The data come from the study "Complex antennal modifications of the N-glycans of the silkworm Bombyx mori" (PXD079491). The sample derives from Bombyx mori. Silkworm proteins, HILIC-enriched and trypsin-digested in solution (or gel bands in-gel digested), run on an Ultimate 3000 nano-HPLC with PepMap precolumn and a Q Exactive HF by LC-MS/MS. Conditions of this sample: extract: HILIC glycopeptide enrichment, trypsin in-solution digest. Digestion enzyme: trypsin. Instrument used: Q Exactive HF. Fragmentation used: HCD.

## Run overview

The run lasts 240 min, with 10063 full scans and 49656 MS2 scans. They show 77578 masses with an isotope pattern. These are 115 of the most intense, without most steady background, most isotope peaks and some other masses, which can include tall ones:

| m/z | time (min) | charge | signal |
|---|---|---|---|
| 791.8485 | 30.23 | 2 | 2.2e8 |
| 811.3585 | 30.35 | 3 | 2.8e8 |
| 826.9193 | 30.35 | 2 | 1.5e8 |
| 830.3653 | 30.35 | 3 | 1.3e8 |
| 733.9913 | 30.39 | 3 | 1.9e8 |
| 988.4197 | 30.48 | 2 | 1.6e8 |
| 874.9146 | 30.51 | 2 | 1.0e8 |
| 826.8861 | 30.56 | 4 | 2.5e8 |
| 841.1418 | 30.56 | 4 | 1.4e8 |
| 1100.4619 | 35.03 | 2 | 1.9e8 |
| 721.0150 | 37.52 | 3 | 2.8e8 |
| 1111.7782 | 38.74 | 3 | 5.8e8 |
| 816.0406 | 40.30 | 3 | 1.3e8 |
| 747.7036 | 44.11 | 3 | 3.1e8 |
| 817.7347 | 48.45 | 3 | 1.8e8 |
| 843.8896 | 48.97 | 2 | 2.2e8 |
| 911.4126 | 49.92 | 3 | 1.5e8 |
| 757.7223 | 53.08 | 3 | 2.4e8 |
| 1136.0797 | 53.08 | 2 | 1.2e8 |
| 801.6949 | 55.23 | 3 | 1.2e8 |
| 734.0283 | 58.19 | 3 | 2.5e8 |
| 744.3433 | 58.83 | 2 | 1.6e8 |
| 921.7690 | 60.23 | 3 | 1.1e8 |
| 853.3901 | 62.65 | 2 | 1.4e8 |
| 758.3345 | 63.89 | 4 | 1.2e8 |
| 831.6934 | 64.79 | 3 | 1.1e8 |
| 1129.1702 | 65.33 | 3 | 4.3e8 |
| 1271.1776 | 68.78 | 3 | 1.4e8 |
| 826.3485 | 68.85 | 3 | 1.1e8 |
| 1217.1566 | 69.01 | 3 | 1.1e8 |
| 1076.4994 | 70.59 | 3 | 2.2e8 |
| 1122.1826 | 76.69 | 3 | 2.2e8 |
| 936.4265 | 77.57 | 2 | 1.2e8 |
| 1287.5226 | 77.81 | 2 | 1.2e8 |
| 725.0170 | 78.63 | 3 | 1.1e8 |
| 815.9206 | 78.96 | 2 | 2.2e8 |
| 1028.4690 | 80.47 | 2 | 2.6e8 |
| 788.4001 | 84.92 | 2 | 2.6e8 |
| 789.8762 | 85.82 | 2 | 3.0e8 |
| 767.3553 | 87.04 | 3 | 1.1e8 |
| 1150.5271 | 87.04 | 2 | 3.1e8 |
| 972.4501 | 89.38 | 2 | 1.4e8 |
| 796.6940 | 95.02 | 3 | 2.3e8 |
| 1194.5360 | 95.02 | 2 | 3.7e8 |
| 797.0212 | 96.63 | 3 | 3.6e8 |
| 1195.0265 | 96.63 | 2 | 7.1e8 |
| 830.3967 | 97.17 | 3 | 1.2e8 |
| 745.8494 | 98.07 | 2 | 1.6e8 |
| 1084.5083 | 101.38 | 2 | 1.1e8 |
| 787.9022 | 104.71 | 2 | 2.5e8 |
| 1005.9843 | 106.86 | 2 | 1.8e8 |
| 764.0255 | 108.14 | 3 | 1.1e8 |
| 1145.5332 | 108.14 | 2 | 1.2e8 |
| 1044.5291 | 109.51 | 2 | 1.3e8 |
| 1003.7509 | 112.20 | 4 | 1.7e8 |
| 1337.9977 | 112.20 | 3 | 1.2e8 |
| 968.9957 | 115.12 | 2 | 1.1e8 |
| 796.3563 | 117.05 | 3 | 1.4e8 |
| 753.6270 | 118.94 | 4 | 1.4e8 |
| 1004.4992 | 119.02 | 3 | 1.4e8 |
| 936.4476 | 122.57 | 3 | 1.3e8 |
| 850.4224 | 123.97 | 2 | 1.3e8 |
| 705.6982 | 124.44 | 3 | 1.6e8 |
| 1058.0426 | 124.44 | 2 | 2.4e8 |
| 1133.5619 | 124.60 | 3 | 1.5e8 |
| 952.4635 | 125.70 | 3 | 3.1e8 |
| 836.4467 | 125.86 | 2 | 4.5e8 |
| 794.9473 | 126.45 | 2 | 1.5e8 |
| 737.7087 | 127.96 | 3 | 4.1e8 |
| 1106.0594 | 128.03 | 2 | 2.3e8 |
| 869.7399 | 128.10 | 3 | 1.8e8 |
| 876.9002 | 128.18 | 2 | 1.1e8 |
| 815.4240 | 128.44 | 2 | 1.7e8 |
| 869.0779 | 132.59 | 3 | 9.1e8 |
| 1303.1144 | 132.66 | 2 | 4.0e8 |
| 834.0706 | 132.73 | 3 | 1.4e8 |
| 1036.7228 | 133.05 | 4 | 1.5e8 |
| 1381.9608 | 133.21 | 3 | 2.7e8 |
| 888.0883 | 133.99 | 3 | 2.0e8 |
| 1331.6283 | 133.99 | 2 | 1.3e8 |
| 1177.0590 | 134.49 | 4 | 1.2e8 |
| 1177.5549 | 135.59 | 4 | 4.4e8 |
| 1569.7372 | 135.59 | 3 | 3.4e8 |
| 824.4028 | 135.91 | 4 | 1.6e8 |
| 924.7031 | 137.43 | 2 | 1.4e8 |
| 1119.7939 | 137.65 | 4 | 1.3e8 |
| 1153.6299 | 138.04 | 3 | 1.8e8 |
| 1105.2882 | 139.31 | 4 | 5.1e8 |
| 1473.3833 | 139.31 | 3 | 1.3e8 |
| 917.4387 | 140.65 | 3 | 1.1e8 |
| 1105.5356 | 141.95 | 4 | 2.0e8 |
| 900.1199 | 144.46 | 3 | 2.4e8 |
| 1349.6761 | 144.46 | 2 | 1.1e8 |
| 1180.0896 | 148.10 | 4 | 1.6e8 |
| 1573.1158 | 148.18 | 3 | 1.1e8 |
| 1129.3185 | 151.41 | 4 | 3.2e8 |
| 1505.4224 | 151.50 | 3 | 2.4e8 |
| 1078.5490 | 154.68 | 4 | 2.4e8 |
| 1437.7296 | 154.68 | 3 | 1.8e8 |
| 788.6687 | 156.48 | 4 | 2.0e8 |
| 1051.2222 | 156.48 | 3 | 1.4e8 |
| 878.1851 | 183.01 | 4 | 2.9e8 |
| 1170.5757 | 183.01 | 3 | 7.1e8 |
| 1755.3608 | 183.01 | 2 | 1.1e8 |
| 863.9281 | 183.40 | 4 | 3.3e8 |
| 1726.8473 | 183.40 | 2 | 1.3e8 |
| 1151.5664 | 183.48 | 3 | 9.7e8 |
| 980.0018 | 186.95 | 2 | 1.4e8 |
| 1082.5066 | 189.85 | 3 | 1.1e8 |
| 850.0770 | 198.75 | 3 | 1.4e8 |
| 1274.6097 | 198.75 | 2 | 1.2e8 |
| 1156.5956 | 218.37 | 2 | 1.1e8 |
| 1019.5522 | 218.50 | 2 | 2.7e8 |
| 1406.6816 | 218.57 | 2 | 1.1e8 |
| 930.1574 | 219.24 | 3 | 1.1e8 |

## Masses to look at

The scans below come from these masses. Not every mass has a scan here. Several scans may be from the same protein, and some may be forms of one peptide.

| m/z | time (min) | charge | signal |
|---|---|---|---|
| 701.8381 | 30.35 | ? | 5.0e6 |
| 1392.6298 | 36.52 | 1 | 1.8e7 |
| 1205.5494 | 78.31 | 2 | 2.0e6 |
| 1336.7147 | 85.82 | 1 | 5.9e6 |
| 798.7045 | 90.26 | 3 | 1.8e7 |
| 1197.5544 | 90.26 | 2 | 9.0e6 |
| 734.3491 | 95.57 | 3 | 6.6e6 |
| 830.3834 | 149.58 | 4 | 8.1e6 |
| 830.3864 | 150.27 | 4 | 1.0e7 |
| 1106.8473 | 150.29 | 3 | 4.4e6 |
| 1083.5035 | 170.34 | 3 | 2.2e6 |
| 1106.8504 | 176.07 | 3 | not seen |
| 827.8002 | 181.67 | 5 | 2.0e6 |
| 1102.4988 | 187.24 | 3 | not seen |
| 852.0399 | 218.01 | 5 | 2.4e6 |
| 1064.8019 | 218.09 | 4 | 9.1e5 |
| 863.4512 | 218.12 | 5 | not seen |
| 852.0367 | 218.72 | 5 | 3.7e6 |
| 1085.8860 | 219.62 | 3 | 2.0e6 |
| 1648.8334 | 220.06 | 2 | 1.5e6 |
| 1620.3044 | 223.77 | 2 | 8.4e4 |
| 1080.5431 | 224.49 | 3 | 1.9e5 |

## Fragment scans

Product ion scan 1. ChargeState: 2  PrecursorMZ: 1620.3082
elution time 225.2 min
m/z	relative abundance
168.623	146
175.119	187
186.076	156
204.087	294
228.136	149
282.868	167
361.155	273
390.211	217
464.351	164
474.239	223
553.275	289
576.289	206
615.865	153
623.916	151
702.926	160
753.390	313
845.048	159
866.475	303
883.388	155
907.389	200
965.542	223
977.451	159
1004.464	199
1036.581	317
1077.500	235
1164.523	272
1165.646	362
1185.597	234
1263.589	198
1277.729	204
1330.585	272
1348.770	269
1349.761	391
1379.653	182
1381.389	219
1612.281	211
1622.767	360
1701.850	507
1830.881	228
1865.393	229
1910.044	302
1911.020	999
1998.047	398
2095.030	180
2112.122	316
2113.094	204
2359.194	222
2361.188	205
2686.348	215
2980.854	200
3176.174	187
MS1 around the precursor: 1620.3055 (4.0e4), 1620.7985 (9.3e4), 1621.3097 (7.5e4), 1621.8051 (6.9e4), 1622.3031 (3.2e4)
Putative peptide: MTQIMFETFNSPAMYVAIQAVLSLYASGR (0.90)
Fragment assignments: y10+ 1036.58, y7+ 753.39, y8+ 866.48, y5+ 553.28, b3+ 361.16, b11+ 1330.59, y13+ 1348.77, y9+ 965.54, b4+ 474.24, y4+ 390.21, y12+ 1277.73, y1+ 175.12

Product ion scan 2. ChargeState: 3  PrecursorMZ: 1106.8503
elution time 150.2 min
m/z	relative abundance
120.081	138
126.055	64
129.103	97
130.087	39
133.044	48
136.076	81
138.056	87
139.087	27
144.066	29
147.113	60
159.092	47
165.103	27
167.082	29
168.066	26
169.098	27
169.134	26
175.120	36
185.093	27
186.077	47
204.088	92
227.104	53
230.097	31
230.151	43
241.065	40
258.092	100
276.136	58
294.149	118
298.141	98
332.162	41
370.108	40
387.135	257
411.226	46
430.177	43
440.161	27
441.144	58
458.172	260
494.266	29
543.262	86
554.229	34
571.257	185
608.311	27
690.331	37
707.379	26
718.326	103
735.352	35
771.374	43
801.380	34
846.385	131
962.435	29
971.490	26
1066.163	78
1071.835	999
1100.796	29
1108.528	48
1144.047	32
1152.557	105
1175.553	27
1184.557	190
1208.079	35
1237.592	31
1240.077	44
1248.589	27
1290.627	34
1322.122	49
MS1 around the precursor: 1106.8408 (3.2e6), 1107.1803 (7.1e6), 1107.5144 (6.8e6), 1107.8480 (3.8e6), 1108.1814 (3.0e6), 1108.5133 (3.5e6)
Putative peptide: unidentified

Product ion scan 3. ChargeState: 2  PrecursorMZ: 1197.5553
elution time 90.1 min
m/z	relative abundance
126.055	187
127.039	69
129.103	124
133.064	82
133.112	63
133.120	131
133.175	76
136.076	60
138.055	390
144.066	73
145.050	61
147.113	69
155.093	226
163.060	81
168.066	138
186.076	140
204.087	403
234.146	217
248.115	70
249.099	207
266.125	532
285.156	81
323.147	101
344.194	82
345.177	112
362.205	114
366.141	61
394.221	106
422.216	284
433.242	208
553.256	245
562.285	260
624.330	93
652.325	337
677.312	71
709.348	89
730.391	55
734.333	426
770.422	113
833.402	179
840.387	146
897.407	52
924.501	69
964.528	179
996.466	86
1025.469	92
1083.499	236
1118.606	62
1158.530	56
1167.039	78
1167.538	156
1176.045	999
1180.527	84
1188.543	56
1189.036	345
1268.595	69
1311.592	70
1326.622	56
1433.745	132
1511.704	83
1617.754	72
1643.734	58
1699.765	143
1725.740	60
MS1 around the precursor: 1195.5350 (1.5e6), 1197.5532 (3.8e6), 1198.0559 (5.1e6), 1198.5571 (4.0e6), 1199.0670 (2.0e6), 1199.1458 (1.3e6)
Putative peptide: HQGVMVGM[+15.9949]GQKDSYVGDEAQNK (0.90)
Fragment assignments: b2+ 266.13, p-NH3++ 1189.04, b6+ 652.33, b4+ 422.22, b5+ 553.26, b2-NH3+ 249.10, y1-H2O+ 129.10, a4+ 394.22, b3+ 323.15, a6+ 624.33, b7+ 709.35, int. QGV 285.16, y12++ 677.31, b2-H2O+ 248.12, y1+ 147.11, imm Y 136.08, y16-NH3+ 1725.74, p-H2O++ 1188.54

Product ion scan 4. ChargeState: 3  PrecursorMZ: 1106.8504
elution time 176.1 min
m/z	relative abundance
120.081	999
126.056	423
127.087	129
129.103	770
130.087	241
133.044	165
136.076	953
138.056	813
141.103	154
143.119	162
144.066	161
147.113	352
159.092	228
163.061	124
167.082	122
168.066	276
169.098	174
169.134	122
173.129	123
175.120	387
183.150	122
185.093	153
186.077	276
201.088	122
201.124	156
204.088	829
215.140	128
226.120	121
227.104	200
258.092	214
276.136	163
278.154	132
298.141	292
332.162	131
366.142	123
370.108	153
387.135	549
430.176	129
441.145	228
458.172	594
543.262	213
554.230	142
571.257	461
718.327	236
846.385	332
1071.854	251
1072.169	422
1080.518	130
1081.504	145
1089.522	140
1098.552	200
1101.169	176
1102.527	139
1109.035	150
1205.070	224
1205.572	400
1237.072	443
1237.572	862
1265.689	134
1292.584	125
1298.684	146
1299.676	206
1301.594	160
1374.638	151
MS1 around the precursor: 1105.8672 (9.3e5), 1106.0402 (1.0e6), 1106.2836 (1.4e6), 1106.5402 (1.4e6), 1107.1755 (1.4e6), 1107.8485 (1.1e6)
Putative peptide: C[+57.0215]PEALFQPSFWGME[+14.0157]AC[+57.0215]GIHETTYNSIMK (0.20) or C[+57.0215]PEALFQPSFWGMEAC[+57.0215]GIHE[+14.0157]TTYNSIMK (0.15)
Fragment assignments for the first candidate: imm F 120.08, imm Y 136.08, y1-H2O+ 129.10, b4+ 458.17, b3+ 387.14, b5+ 571.26, y10-H2O+ 1205.57, y1+ 147.11, b7+ 846.39, int. PEA 298.14, y1-NH3+ 130.09, b6+ 718.33, imm W 159.09, b2+ 258.09, a5+ 543.26, p-NH3+++ 1101.17, a1+ 133.04, y2+ 278.15, int. PSF 332.16, a4+ 430.18, y22-NH3++ 1292.58

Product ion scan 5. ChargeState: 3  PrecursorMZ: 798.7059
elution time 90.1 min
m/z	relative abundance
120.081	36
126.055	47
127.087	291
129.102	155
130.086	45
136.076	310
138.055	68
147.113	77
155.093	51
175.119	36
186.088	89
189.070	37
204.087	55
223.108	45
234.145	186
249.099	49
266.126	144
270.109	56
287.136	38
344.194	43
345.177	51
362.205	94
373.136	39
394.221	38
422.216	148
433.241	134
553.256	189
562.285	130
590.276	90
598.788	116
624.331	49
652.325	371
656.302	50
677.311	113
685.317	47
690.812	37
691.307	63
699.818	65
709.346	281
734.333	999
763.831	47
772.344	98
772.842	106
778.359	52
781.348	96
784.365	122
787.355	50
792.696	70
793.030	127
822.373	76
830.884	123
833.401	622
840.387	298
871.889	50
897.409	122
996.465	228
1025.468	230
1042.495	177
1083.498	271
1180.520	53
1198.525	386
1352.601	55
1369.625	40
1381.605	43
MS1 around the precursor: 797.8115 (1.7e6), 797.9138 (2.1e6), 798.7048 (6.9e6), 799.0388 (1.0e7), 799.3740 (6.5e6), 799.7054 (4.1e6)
The same neutral mass as scan 3, in a different charge state and at about the same time. Shared peaks include that scan's b2+, b4+, b5+, b6+, b7+ and y1+.
Putative peptide: HQGVMVGM[+15.9949]GQKDSYVGDEAQNK (0.90)
Fragment assignments: b6+ 652.33, imm Y 136.08, b7+ 709.35, b5+ 553.26, y1-H2O+ 129.10, b4+ 422.22, b2+ 266.13, p-NH3+++ 793.03, y1+ 147.11, p-H2O+++ 792.70, y16++ 871.89, b2-NH3+ 249.10, a6+ 624.33, y1-NH3+ 130.09, int. GDEA 373.14, a4+ 394.22

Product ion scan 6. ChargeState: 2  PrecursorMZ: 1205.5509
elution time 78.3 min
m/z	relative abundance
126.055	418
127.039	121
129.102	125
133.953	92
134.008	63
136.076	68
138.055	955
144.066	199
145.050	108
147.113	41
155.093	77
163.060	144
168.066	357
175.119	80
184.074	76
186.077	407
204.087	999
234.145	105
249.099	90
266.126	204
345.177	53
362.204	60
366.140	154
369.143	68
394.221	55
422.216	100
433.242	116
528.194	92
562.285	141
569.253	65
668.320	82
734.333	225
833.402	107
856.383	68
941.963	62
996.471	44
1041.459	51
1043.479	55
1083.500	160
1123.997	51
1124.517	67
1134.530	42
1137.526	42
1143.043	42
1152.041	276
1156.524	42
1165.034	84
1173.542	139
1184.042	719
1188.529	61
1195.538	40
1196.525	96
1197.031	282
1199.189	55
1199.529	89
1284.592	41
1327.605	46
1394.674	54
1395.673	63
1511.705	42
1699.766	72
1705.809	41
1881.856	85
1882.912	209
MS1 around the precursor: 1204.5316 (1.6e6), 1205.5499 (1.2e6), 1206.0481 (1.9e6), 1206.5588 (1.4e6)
Relative to scan 3, the neutral mass is about 15.99 Da heavier. Shared peaks include that scan's b2+, b4+ and y1+. Shifted by that mass: that scan's b5+ to 569.25, b6+ to 668.32.
Putative peptide: HQGVM[+15.9949]VGM[+15.9949]GQKDSYVGDEAQNK (0.60)
Fragment assignments: p-NH3++ 1197.03, b2+ 266.13, p-CH4SO++ 1173.54, y1-H2O+ 129.10, b4+ 422.22, b2-NH3+ 249.10, b6+ 668.32, imm Y 136.08, b5+ 569.25, a4+ 394.22, y1+ 147.11

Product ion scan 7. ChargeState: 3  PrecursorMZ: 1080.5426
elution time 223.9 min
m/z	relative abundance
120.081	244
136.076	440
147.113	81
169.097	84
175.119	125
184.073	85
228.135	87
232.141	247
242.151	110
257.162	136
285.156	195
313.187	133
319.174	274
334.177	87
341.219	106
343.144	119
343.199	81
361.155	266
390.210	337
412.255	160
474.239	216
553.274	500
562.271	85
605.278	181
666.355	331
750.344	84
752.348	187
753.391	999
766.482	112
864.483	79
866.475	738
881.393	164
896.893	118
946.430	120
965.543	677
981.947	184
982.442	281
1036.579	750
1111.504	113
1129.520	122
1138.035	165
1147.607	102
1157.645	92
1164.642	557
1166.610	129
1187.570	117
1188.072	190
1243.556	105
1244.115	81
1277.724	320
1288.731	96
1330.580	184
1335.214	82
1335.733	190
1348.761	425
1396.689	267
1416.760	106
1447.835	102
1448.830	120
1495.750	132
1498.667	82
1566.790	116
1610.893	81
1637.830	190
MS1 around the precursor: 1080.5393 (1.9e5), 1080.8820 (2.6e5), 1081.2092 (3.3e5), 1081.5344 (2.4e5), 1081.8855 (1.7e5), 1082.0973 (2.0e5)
The same neutral mass as scan 1, at another charge. The peaks in common include scan 1's y4+, y5+, y7+, y8+, y9+, y10+, y12+ and y13+.
Putative peptide: MTQIMFETFNSPAMYVAIQAVLSLYASGR (0.99)
Fragment assignments: y7+ 753.39, y10+ 1036.58, y8+ 866.48, y9+ 965.54, y11+ 1164.64, y5+ 553.27, imm Y 136.08, y13+ 1348.76, y4+ 390.21, y6+ 666.36, y12+ 1277.72, b8+ 982.44, y3+ 319.17, b3+ 361.16, y2+ 232.14, imm F 120.08, b4+ 474.24, b6+ 752.35, b11+ 1330.58, b5+ 605.28, b7+ 881.39, int. VAIQ 412.26, int. AIQ 313.19, y27-NH3++ 1495.75, y1+ 175.12, y14+ isotope 1448.83, b3-H2O+ 343.14, b9-H2O+ 1111.50, int. QI 242.15, b10+ 1243.56, y14+ 1447.84, y11-NH3+ 1147.61, int. YVA 334.18, int. PAMYV 562.27, int. PA 169.10, b13+ 1498.67, int. TQI 343.20, y15+ 1610.89

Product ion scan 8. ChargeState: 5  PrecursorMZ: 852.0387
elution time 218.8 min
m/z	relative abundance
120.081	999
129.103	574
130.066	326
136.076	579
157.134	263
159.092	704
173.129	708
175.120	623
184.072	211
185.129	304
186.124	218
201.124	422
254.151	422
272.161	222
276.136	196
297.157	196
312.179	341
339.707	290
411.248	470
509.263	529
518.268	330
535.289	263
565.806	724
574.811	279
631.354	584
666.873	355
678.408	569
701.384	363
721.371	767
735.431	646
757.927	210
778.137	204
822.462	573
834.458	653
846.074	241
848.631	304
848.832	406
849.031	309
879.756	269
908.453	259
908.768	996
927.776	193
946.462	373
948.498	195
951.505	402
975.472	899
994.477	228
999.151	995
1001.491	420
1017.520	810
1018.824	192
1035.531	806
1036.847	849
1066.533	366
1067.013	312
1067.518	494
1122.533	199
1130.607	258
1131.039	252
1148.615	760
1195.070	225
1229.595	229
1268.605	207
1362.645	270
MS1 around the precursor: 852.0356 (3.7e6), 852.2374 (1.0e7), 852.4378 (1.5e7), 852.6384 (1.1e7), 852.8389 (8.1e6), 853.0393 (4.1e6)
Putative peptide: KYSVWIGGSILASLSTFQQMWISRQEYDESGPSIVHR (0.60)
Fragment assignments: imm F 120.08, imm W 159.09, b7+ 834.46, y1+ 175.12, imm Y 136.08, y3+ 411.25, p-NH3^5 isotope 848.83, y2+ 312.18, p-NH3^5 2nd isotope 849.03, p-NH3^5 848.63, y25+++ 994.48, y23+++ 927.78

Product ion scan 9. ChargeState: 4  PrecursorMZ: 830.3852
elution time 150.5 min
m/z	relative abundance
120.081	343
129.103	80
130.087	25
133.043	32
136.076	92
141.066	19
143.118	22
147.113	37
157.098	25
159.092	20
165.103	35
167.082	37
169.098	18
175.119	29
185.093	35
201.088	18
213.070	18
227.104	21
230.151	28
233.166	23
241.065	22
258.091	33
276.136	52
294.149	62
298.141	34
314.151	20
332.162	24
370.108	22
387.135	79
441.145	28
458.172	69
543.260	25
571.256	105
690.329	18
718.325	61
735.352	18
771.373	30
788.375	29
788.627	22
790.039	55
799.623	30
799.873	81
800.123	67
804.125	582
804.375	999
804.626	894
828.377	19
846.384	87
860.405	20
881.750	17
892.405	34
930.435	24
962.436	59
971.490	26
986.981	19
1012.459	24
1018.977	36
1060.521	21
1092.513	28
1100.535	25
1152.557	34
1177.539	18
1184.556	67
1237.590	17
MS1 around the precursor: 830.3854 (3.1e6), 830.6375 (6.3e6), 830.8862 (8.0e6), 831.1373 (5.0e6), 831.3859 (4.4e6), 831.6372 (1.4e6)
Putative peptide: no reliable match

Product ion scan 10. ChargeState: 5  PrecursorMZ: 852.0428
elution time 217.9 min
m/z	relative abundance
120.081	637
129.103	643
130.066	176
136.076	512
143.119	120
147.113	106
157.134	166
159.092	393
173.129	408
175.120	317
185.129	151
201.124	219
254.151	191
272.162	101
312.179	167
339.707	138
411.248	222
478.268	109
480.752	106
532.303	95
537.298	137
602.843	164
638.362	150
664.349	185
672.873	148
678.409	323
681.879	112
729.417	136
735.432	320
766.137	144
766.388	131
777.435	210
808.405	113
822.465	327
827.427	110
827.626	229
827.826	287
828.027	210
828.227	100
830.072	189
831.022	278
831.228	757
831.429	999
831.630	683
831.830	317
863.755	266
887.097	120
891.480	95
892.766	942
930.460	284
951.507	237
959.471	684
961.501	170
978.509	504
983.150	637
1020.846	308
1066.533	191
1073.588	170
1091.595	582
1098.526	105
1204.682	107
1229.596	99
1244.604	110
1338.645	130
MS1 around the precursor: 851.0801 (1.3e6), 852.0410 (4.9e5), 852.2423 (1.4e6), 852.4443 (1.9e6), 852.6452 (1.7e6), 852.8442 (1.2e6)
Putative peptide: KYSVWIGGSILASLSTFQQMWISRQEYDESGPSIVHR (0.90)
Fragment assignments: imm F 120.08, b10+ 1091.60, imm Y 136.08, b9+ 978.51, imm W 159.09, y1+ 175.12, y3+ 411.25, b6+ 777.44, int. LAS-H2O 254.15, b5+ 664.35, b10-H2O+ 1073.59, y2+ 312.18, b11++ 602.84, b12++ 638.36, b13-H2O++ 672.87, b10-H2O++ 537.30, b14-H2O++ 729.42, y22-H2O++ 1338.65, b13++ 681.88, b4+ 478.27, b11+ 1204.68, b9-H2O++ 480.75, int. LAS 272.16, b8+ 891.48

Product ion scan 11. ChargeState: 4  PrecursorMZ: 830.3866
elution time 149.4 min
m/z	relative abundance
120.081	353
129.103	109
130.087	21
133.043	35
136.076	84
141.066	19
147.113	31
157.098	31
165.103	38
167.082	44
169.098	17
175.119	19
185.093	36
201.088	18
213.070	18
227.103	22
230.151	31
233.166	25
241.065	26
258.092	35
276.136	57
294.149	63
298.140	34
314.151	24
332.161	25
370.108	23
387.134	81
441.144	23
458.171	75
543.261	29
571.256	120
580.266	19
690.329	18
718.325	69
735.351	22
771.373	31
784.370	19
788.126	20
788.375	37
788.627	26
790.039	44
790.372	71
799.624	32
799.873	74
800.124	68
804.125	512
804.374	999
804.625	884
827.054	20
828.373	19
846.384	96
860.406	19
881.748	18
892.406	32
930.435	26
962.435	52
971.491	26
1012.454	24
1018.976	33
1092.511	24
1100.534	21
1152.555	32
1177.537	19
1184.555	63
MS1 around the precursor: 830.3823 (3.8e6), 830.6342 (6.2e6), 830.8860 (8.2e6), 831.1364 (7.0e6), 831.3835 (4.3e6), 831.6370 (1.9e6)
Putative peptide: unknown

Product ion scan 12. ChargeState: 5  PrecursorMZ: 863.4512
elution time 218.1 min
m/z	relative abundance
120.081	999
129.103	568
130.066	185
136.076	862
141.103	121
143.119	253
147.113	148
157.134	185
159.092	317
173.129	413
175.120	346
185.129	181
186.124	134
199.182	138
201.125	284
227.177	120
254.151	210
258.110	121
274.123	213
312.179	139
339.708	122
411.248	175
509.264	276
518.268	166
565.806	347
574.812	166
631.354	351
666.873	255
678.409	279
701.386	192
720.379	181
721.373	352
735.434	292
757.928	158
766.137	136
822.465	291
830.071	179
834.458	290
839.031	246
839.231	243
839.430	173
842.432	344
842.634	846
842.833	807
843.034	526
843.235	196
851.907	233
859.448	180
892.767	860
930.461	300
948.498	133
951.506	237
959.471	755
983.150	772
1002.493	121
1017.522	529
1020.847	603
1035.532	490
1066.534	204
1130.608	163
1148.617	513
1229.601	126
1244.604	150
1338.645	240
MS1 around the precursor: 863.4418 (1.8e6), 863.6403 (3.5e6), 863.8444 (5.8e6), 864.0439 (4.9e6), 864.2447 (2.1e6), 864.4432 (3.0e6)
Putative peptide: [+57.0215]-KYSVWIGGSILASLSTFQQMWISRQEYDESGPSIVHR (0.35)
Fragment assignments: imm F 120.08, imm Y 136.08, b9-H2O+ 1017.52, b10+ 1148.62, b9+ 1035.53, b5+ 721.37, b11++ 631.35, b10-H2O++ 565.81, y1+ 175.12, imm W 159.09, b6+ 834.46, b9-H2O++ 509.26, b12++ 666.87, y22-H2O++ 1338.65, b13-H2O++ 701.39, y3+ 411.25, b9++ 518.27, b10++ 574.81, b10-H2O+ 1130.61, b14-H2O++ 757.93, y2+ 312.18, b1+ 186.12, b8+ 948.50

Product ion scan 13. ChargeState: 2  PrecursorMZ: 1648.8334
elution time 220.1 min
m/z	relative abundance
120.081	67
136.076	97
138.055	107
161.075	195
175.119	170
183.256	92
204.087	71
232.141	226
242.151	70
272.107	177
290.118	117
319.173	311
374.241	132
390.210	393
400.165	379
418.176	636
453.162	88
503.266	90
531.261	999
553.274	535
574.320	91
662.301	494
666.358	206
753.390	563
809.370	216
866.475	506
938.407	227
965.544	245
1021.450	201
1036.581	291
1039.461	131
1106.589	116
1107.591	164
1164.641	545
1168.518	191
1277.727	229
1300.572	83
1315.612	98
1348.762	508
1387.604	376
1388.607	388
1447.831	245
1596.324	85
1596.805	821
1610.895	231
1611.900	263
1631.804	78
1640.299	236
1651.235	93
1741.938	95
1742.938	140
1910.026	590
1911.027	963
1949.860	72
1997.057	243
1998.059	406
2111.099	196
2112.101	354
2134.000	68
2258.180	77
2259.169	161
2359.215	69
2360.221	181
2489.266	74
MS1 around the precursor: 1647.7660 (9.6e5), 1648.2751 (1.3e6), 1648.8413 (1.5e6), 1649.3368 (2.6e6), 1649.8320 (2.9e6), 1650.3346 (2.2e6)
Against scan 7, the neutral mass is about 57.05 Da heavier. The peaks in common include that scan's y8+, y9+, y10+, y11+, y12+, y13+, y14+ and y15+. Shifted by that mass: that scan's b11+ to 1387.60.
Putative peptide: [+57.0215]-MTQIMFETFNSPAMYVAIQAVLSLYASGR (0.75)
Fragment assignments: b4+ 531.26, y18+ isotope 1911.03, b3+ 418.18, y18+ 1910.03, y7+ 753.39, y11+ 1164.64, y5+ 553.27, y13+ 1348.76, y8+ 866.48, b5+ 662.30, y19+ isotope 1998.06, y4+ 390.21, b11+ isotope 1388.61, b3-H2O+ 400.17, b11+ 1387.60, y20+ isotope 2112.10, y3+ 319.17, y10+ 1036.58, y15+ isotope 1611.90, y9+ 965.54, y14+ 1447.83, y19+ 1997.06, p-NH3++ 1640.30, y15+ 1610.90, y12+ 1277.73, b7+ 938.41, y2+ 232.14, b6+ 809.37, y6+ 666.36, b8-H2O+ 1021.45, y20+ 2111.10, a1+ 161.08, b9-H2O+ 1168.52, y22+ isotope 2360.22, b2-H2O+ 272.11, y1+ 175.12, y21+ isotope 2259.17, y16+ isotope 1742.94, b8+ 1039.46, b2+ 290.12, imm Y 136.08, y16+ 1741.94, a4+ 503.27, b10+ 1300.57, y21+ 2258.18, int. QI 242.15, y22+ 2359.22, imm F 120.08

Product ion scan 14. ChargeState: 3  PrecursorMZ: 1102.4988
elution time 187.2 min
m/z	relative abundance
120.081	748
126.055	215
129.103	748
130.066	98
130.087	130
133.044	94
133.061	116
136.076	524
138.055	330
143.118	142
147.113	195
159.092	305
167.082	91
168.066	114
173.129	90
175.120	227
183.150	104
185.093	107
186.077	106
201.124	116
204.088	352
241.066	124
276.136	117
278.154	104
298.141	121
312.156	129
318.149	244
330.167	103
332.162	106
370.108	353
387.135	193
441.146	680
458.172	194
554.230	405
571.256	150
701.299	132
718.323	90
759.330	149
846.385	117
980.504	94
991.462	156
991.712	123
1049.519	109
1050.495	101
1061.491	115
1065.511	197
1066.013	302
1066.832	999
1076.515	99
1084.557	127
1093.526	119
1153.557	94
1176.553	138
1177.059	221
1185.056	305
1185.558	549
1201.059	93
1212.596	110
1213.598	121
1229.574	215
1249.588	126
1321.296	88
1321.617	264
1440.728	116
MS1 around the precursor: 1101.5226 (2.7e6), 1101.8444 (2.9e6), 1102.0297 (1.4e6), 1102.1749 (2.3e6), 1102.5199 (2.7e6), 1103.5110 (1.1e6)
Putative peptide: C[+57.0215]PEALFQPSFWGMEAC[+57.0215]GIHETTYNSIMK isolated at M+1 (0.75) or C[+57.0215]PEALFQPSFWGMEAC[+57.0215]GIHETTYN[+0.9840]SIMK (0.15)
Fragment assignments for the first candidate: imm F 120.08, y1-H2O+ 129.10, imm Y 136.08, imm W 159.09, y1+ 147.11, b4+ 458.17, b3+ 387.14, b5+ 571.26, y1-NH3+ 130.09, int. PEA 298.14, b7+ 846.39, int. PSF 332.16, y2+ 278.15, a1+ 133.04, b6+ 718.32

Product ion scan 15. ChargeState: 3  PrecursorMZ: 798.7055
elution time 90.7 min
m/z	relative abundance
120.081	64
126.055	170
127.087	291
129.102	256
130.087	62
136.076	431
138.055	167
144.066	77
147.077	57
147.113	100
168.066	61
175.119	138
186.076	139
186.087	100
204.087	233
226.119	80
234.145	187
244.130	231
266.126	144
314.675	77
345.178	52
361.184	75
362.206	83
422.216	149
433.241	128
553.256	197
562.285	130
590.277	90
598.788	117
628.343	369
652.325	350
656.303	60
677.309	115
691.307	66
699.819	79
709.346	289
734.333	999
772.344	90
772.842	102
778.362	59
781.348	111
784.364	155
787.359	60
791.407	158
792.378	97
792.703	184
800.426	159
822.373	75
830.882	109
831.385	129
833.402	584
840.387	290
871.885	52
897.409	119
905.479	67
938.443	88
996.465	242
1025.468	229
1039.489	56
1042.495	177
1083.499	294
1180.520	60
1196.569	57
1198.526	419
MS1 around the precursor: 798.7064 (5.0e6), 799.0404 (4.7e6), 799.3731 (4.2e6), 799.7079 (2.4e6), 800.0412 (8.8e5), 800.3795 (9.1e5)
Same precursor as scan 5. Recurring here: scan 5's b2+, b4+, b5+, b6+, b7+, y1+ and y16++.
Putative peptide: HQGVMVGM[+15.9949]GQKDSYVGDEAQNK (0.90)
Fragment assignments: imm Y 136.08, b6+ 652.33, b7+ 709.35, y1-H2O+ 129.10, y2-NH3+ 244.13, b5+ 553.26, p-H2O+++ 792.70, b4+ 422.22, b2+ 266.13, y1+ 147.11, b8-CH4SO+ 792.38, y1-NH3+ 130.09, y16++ 871.89
Looks chimeric with: KDLYANTVM[+15.9949]SGGTTM[+15.9949]YPGIADR [z=3] - y1+ 175.12, y3+ 361.18, y6+ 628.34, y7+ 791.41, b8+ 905.48, y8+ 938.44, y9+ 1039.49, b11+ 1196.57

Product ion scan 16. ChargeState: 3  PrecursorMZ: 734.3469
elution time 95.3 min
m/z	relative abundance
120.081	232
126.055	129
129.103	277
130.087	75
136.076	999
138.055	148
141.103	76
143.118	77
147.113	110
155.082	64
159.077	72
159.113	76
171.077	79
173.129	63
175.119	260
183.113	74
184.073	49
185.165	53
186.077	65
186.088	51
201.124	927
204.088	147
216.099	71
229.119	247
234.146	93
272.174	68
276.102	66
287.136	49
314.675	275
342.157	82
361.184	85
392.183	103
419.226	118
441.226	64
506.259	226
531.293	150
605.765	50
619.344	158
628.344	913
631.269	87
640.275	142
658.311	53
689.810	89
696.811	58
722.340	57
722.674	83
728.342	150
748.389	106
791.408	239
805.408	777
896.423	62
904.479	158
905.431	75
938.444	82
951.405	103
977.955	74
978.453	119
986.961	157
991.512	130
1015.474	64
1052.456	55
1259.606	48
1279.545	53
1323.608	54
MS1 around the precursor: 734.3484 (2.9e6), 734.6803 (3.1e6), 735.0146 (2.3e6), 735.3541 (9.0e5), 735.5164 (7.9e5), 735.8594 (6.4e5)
Putative peptide: FGHVFM[+15.9949]SETGTSVGEISGQSK (0.90)
Fragment assignments: y8+ 805.41, y1-H2O+ 129.10, imm F 120.08, y5+ 506.26, y6+ 619.34, y9+ 904.48, p-H2O+++ 728.34, b12-H2O++ 640.28, y10+ 991.51, y4+ 419.23, y1+ 147.11, y7+ 748.39, b8+ 951.41, y2+ 234.15, b13-H2O++ 689.81, b3+ 342.16, y1-NH3+ 130.09, b4+ 441.23, b9+ 1052.46, b12-H2O+ 1279.55, b11++ 605.77

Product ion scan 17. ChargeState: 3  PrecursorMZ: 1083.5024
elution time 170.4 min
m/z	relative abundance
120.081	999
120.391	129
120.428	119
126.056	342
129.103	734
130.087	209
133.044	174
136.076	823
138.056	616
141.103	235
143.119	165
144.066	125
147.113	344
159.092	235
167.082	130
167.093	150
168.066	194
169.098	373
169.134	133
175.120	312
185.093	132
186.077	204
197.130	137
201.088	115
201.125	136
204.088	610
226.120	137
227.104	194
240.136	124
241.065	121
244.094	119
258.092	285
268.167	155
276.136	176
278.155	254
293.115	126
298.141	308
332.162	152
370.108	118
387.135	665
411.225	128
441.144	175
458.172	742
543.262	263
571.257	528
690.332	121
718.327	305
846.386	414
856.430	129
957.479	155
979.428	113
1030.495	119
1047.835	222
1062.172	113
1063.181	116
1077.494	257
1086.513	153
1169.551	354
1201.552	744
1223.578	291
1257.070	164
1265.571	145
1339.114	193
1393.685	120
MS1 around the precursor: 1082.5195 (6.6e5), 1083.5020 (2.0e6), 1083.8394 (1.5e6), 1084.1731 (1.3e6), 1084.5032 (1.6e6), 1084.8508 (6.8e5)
Putative peptide: C[+57.0215]PEALFQPSFLGM[+15.9949]EAC[+57.0215]GIHETTYNSIMK isolated at M+1 (0.90)
Fragment assignments: imm F 120.08, imm Y 136.08, y21++ 1201.55, b4+ 458.17, y1-H2O+ 129.10, b3+ 387.14, b5+ 571.26, b7+ 846.39, y21-CH4SO++ 1169.55, y1+ 147.11, int. PEA 298.14, b6+ 718.33, y10+ 1223.58, b2+ 258.09, a5+ 543.26, p-NH3+++ 1077.49, y2+ 278.16, y1-NH3+ 130.09, int. PE 227.10, y23++ 1339.11, int. FQ 276.14, a1+ 133.04, y22-NH3++ 1257.07, y8+ 957.48, y9+ 1086.51, int. PSF 332.16, y22++ 1265.57, int. QP 226.12, int. SI 201.13, int. PS 185.09, int. PS-H2O 167.08, y7+ 856.43, int. PEAL 411.23, a6+ 690.33, y12+ 1393.69, int. EA 201.09, y17++ 979.43

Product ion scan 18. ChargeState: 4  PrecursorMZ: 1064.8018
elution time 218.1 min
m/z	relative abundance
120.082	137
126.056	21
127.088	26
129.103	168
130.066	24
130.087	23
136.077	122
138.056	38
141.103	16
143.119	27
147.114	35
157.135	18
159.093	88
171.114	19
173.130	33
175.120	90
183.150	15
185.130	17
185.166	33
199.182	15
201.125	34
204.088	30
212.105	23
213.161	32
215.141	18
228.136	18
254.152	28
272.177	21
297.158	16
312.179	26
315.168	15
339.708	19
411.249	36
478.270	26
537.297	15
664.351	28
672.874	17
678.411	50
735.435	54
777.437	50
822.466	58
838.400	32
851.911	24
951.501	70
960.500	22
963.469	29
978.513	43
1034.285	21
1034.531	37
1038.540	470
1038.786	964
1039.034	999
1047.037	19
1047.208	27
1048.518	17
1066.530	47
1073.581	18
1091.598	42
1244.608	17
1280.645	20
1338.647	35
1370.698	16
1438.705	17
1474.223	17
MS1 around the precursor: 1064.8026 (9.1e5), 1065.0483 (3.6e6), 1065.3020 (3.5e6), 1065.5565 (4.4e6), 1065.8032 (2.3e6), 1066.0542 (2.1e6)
The same neutral mass as scan 10, in a different charge state and at about the same time. Shared peaks include scan 10's b4+, b5+, b6+, b9+, b10+, y1+, y2+ and y3+.
Putative peptide: KYSVWIGGSILASLSTFQQMWISRQEYDESGPSIVHR (0.90)
Fragment assignments: imm F 120.08, imm Y 136.08, y1+ 175.12, imm W 159.09, b6+ 777.44, b9+ 978.51, b10+ 1091.60, y3+ 411.25, y22-H2O++ 1338.65, b5+ 664.35, y2+ 312.18, b4+ 478.27, b9-H2O+ 960.50, b10-H2O+ 1073.58, y24-H2O++ 1438.71, b13-H2O++ 672.87, b10-H2O++ 537.30

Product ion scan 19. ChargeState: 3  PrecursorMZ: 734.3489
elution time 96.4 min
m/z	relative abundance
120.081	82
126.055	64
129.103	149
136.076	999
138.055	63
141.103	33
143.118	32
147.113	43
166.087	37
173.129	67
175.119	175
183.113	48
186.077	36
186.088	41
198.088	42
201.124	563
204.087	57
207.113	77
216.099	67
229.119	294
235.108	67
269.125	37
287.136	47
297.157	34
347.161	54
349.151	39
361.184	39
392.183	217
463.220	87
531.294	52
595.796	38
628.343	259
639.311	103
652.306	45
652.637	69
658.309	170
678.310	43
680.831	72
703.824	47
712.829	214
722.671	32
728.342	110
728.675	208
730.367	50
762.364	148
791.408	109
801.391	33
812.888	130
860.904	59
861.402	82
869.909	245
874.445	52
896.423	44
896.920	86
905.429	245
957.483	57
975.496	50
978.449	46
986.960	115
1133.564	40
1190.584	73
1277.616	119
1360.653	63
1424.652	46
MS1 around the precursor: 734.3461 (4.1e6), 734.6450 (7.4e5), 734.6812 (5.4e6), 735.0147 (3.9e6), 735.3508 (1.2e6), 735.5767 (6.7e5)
Putative peptide: DLYGNTVLSGGTTMYPGIADR (0.70)
Fragment assignments: imm Y 136.08, a2+ 201.12, b2+ 229.12, y6+ 628.34, b3+ 392.18, y1+ 175.12, y7+ 791.41, int. NT 216.10, y5+ 531.29, int. NT-H2O 198.09, y3+ 361.18

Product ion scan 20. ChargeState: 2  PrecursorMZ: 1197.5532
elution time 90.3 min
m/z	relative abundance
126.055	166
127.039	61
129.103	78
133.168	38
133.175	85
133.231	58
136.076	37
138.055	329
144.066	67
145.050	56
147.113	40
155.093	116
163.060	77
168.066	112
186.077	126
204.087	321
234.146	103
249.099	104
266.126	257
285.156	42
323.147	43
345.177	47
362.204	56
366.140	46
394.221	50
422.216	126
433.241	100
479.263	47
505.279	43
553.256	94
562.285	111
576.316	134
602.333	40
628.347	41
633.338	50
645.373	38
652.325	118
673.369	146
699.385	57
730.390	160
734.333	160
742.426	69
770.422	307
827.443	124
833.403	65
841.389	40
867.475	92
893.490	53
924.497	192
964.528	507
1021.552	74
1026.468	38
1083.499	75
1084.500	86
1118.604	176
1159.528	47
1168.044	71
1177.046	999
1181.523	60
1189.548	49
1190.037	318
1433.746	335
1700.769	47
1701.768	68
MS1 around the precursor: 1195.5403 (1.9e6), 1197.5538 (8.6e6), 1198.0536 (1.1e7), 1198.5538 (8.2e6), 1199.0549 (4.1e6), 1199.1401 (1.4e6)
Same neutral mass as scan 15, in a different charge state and at about the same time. Shared peaks include scan 15's b2+, b4+, b5+, b6+ and y1+.
Putative peptide: HQGVMVGM[+15.9949]GQKDSYVGDEAQNK (0.90)
Fragment assignments: b2+ 266.13, b4+ 422.22, b6+ 652.33, b2-NH3+ 249.10, b5+ 553.26, y1-H2O+ 129.10, a4+ 394.22, b3+ 323.15, y1+ 147.11, imm Y 136.08

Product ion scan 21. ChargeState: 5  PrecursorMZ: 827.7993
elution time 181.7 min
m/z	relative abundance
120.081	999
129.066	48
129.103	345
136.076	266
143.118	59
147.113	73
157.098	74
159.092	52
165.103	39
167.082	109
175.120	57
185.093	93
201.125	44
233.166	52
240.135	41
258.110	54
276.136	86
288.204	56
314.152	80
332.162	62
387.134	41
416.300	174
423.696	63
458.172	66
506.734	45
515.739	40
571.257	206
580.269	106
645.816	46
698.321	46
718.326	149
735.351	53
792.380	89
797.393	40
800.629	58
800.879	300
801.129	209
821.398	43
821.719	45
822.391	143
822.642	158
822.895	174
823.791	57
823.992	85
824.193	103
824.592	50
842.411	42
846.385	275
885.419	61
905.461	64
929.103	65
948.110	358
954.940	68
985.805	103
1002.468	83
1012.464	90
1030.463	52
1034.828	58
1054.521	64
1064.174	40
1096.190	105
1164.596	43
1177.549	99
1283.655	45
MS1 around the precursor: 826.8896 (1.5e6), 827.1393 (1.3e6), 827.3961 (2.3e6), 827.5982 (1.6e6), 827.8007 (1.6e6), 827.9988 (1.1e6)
Putative peptide: C[+57.0215]PEALFQPSFLGM[+15.9949]EAC[+57.0215]GIHETTYDSIMKC[+57.0215]DVDIRK (0.60) or C[+57.0215]PEALFQPSFLGM[+15.9949]EAC[+57.0215]GIHETTYNSIMKC[+57.0215]DVDIRK isolated at M+1 (0.15) or C[+57.0215]PEALFQPSFLGMEAC[+57.0215]GIHETTYDSIM[+15.9949]KC[+57.0215]DVDIRK (0.15)
Fragment assignments for the first candidate: imm F 120.08, y1-H2O+ 129.10, b7+ 846.39, imm Y 136.08, b5+ 571.26, y3+ 416.30, b6+ 718.33, b10+ 1177.55, b9-H2O+ 1012.46, int. PSF-H2O 314.15, y1+ 147.11, b4+ 458.17, y7+ 905.46, int. PSF 332.16, b9+ 1030.46, y9+ 1164.60, b3+ 387.13

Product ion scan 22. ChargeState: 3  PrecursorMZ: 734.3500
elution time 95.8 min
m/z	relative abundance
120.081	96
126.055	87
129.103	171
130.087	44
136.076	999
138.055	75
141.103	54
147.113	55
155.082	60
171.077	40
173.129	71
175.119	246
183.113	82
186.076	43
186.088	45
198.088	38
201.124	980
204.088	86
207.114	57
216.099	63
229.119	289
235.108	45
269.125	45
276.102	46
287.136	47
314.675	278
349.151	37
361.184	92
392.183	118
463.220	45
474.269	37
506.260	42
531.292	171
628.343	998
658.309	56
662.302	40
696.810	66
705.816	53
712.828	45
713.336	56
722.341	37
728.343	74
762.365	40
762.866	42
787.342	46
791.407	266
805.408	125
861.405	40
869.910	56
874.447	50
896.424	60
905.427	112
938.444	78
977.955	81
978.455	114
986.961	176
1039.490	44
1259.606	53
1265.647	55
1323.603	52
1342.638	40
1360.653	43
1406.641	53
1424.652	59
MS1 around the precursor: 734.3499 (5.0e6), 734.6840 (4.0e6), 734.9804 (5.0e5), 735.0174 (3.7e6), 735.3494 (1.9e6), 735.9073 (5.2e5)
Putative peptide: DLYGNTVLSGGTTMYPGIADR (0.90)
Fragment assignments: imm Y 136.08, y6+ 628.34, a2+ 201.12, b2+ 229.12, y6++ 314.68, y7+ 791.41, y1+ 175.12, y5+ 531.29, b3+ 392.18, y3+ 361.18, int. NT 216.10, int. PG 155.08, int. NT-H2O 198.09, y4+ 474.27

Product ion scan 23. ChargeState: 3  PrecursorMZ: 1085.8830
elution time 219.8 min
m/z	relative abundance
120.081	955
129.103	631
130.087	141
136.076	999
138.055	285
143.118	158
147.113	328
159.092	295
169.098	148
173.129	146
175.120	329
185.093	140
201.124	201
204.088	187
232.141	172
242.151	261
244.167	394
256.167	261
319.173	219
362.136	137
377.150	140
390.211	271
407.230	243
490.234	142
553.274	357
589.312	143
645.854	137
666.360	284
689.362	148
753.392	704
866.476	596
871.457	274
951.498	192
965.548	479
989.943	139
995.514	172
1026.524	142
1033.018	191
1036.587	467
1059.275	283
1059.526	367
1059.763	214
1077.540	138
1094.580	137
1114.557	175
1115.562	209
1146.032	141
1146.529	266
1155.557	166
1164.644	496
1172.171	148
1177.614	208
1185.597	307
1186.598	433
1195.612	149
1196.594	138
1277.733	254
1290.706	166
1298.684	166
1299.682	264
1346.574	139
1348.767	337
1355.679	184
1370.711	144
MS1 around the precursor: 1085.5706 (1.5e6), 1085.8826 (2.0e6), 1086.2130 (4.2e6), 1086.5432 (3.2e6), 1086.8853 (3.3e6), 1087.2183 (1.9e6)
Relative to scan 7, this peptide measures about 16.02 Da heavier. The peaks in common include that scan's y6+, y7+, y8+, y9+, y10+, y11+, y12+ and y13+. Shifted by that mass: scan 7's b11+ to 1346.57.
Putative peptide: M[+15.9949]TQIMFETFNSPAMYVAIQAVLSLYASGR (0.98)
Fragment assignments: imm Y 136.08, imm F 120.08, y7+ 753.39, y8+ 866.48, y11+ 1164.64, y9+ 965.55, y10+ 1036.59, y5+ 553.27, y13+ 1348.77, y1+ 175.12, y6+ 666.36, y4+ 390.21, int. QI 242.15, y12+ 1277.73, y3+ 319.17, int. LS 201.12, y2+ 232.14, int. PA 169.10, int. LS-CO 173.13, b4+ 490.23, b2-CH4SO+ 185.09, b3+ 377.15, b11+ 1346.57

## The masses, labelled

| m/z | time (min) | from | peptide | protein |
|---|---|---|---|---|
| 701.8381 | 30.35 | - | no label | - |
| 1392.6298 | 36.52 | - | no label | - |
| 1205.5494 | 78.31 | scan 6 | HQGVM[+15.9949]VGM[+15.9949]GQKDSYVGDEAQNK (uncertain) | a variant or close relative of Actin, muscle-type A1 (P07836), if the peptide is right |
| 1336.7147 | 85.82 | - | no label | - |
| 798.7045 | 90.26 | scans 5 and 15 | HQGVMVGM[+15.9949]GQKDSYVGDEAQNK | a variant or close relative of Actin, muscle-type A1 (P07836) |
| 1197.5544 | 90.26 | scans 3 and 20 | HQGVMVGM[+15.9949]GQKDSYVGDEAQNK | a variant or close relative of Actin, muscle-type A1 (P07836) |
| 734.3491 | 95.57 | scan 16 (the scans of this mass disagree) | FGHVFM[+15.9949]SETGTSVGEISGQSK | Actin-interacting protein 1 (A0A8R2AI39) |
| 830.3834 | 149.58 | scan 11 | no label | - |
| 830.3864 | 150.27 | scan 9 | no label | - |
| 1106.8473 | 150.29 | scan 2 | no label | - |
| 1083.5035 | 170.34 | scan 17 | C[+57.0215]PEALFQPSFLGM[+15.9949]EAC[+57.0215]GIHETTYNSIMK isolated at M+1 | A4 |
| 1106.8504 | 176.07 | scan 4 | C[+57.0215]PEALFQPSFWGME[+14.0157]AC[+57.0215]GIHETTYNSIMK (only a guess) | a variant or close relative of Actin, muscle-type A1 (P07836), if the peptide is right |
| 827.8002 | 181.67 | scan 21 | C[+57.0215]PEALFQPSFLGM[+15.9949]EAC[+57.0215]GIHETTYDSIMKC[+57.0215]DVDIRK (uncertain) | a variant or close relative of Actin, muscle-type A1 (P07836), if the peptide is right |
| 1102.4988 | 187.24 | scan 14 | C[+57.0215]PEALFQPSFWGMEAC[+57.0215]GIHETTYNSIMK isolated at M+1 (uncertain) | a variant or close relative of Actin, muscle-type A1 (P07836) |
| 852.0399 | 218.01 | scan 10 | KYSVWIGGSILASLSTFQQMWISRQEYDESGPSIVHR | a variant or close relative of Actin, muscle-type A1 (P07836) |
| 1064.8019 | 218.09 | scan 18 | KYSVWIGGSILASLSTFQQMWISRQEYDESGPSIVHR | a variant or close relative of Actin, muscle-type A1 (P07836) |
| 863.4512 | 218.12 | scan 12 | [+57.0215]-KYSVWIGGSILASLSTFQQMWISRQEYDESGPSIVHR (only a guess) | a variant or close relative of Actin, muscle-type A1 (P07836), if the peptide is right |
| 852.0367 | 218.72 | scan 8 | KYSVWIGGSILASLSTFQQMWISRQEYDESGPSIVHR (uncertain) | a variant or close relative of Actin, muscle-type A1 (P07836), if the peptide is right |
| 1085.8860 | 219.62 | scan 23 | M[+15.9949]TQIMFETFNSPAMYVAIQAVLSLYASGR | Actin, muscle-type A1 (P07836) |
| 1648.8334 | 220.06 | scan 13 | [+57.0215]-MTQIMFETFNSPAMYVAIQAVLSLYASGR (uncertain) | Actin, muscle-type A1 (P07836), if the peptide is right |
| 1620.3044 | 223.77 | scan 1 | MTQIMFETFNSPAMYVAIQAVLSLYASGR | Actin, muscle-type A1 (P07836) |
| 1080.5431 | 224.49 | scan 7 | MTQIMFETFNSPAMYVAIQAVLSLYASGR | Actin, muscle-type A1 (P07836) |

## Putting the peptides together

- Scans 1, 3, 5, 7, 10, 14, 15, 18, 20, 22 and 23: 5 peptides of Actin, muscle-type A1 (P07836) or of its close relatives. Scans 4, 6, 8, 12, 13, 19 and 21 may belong here too.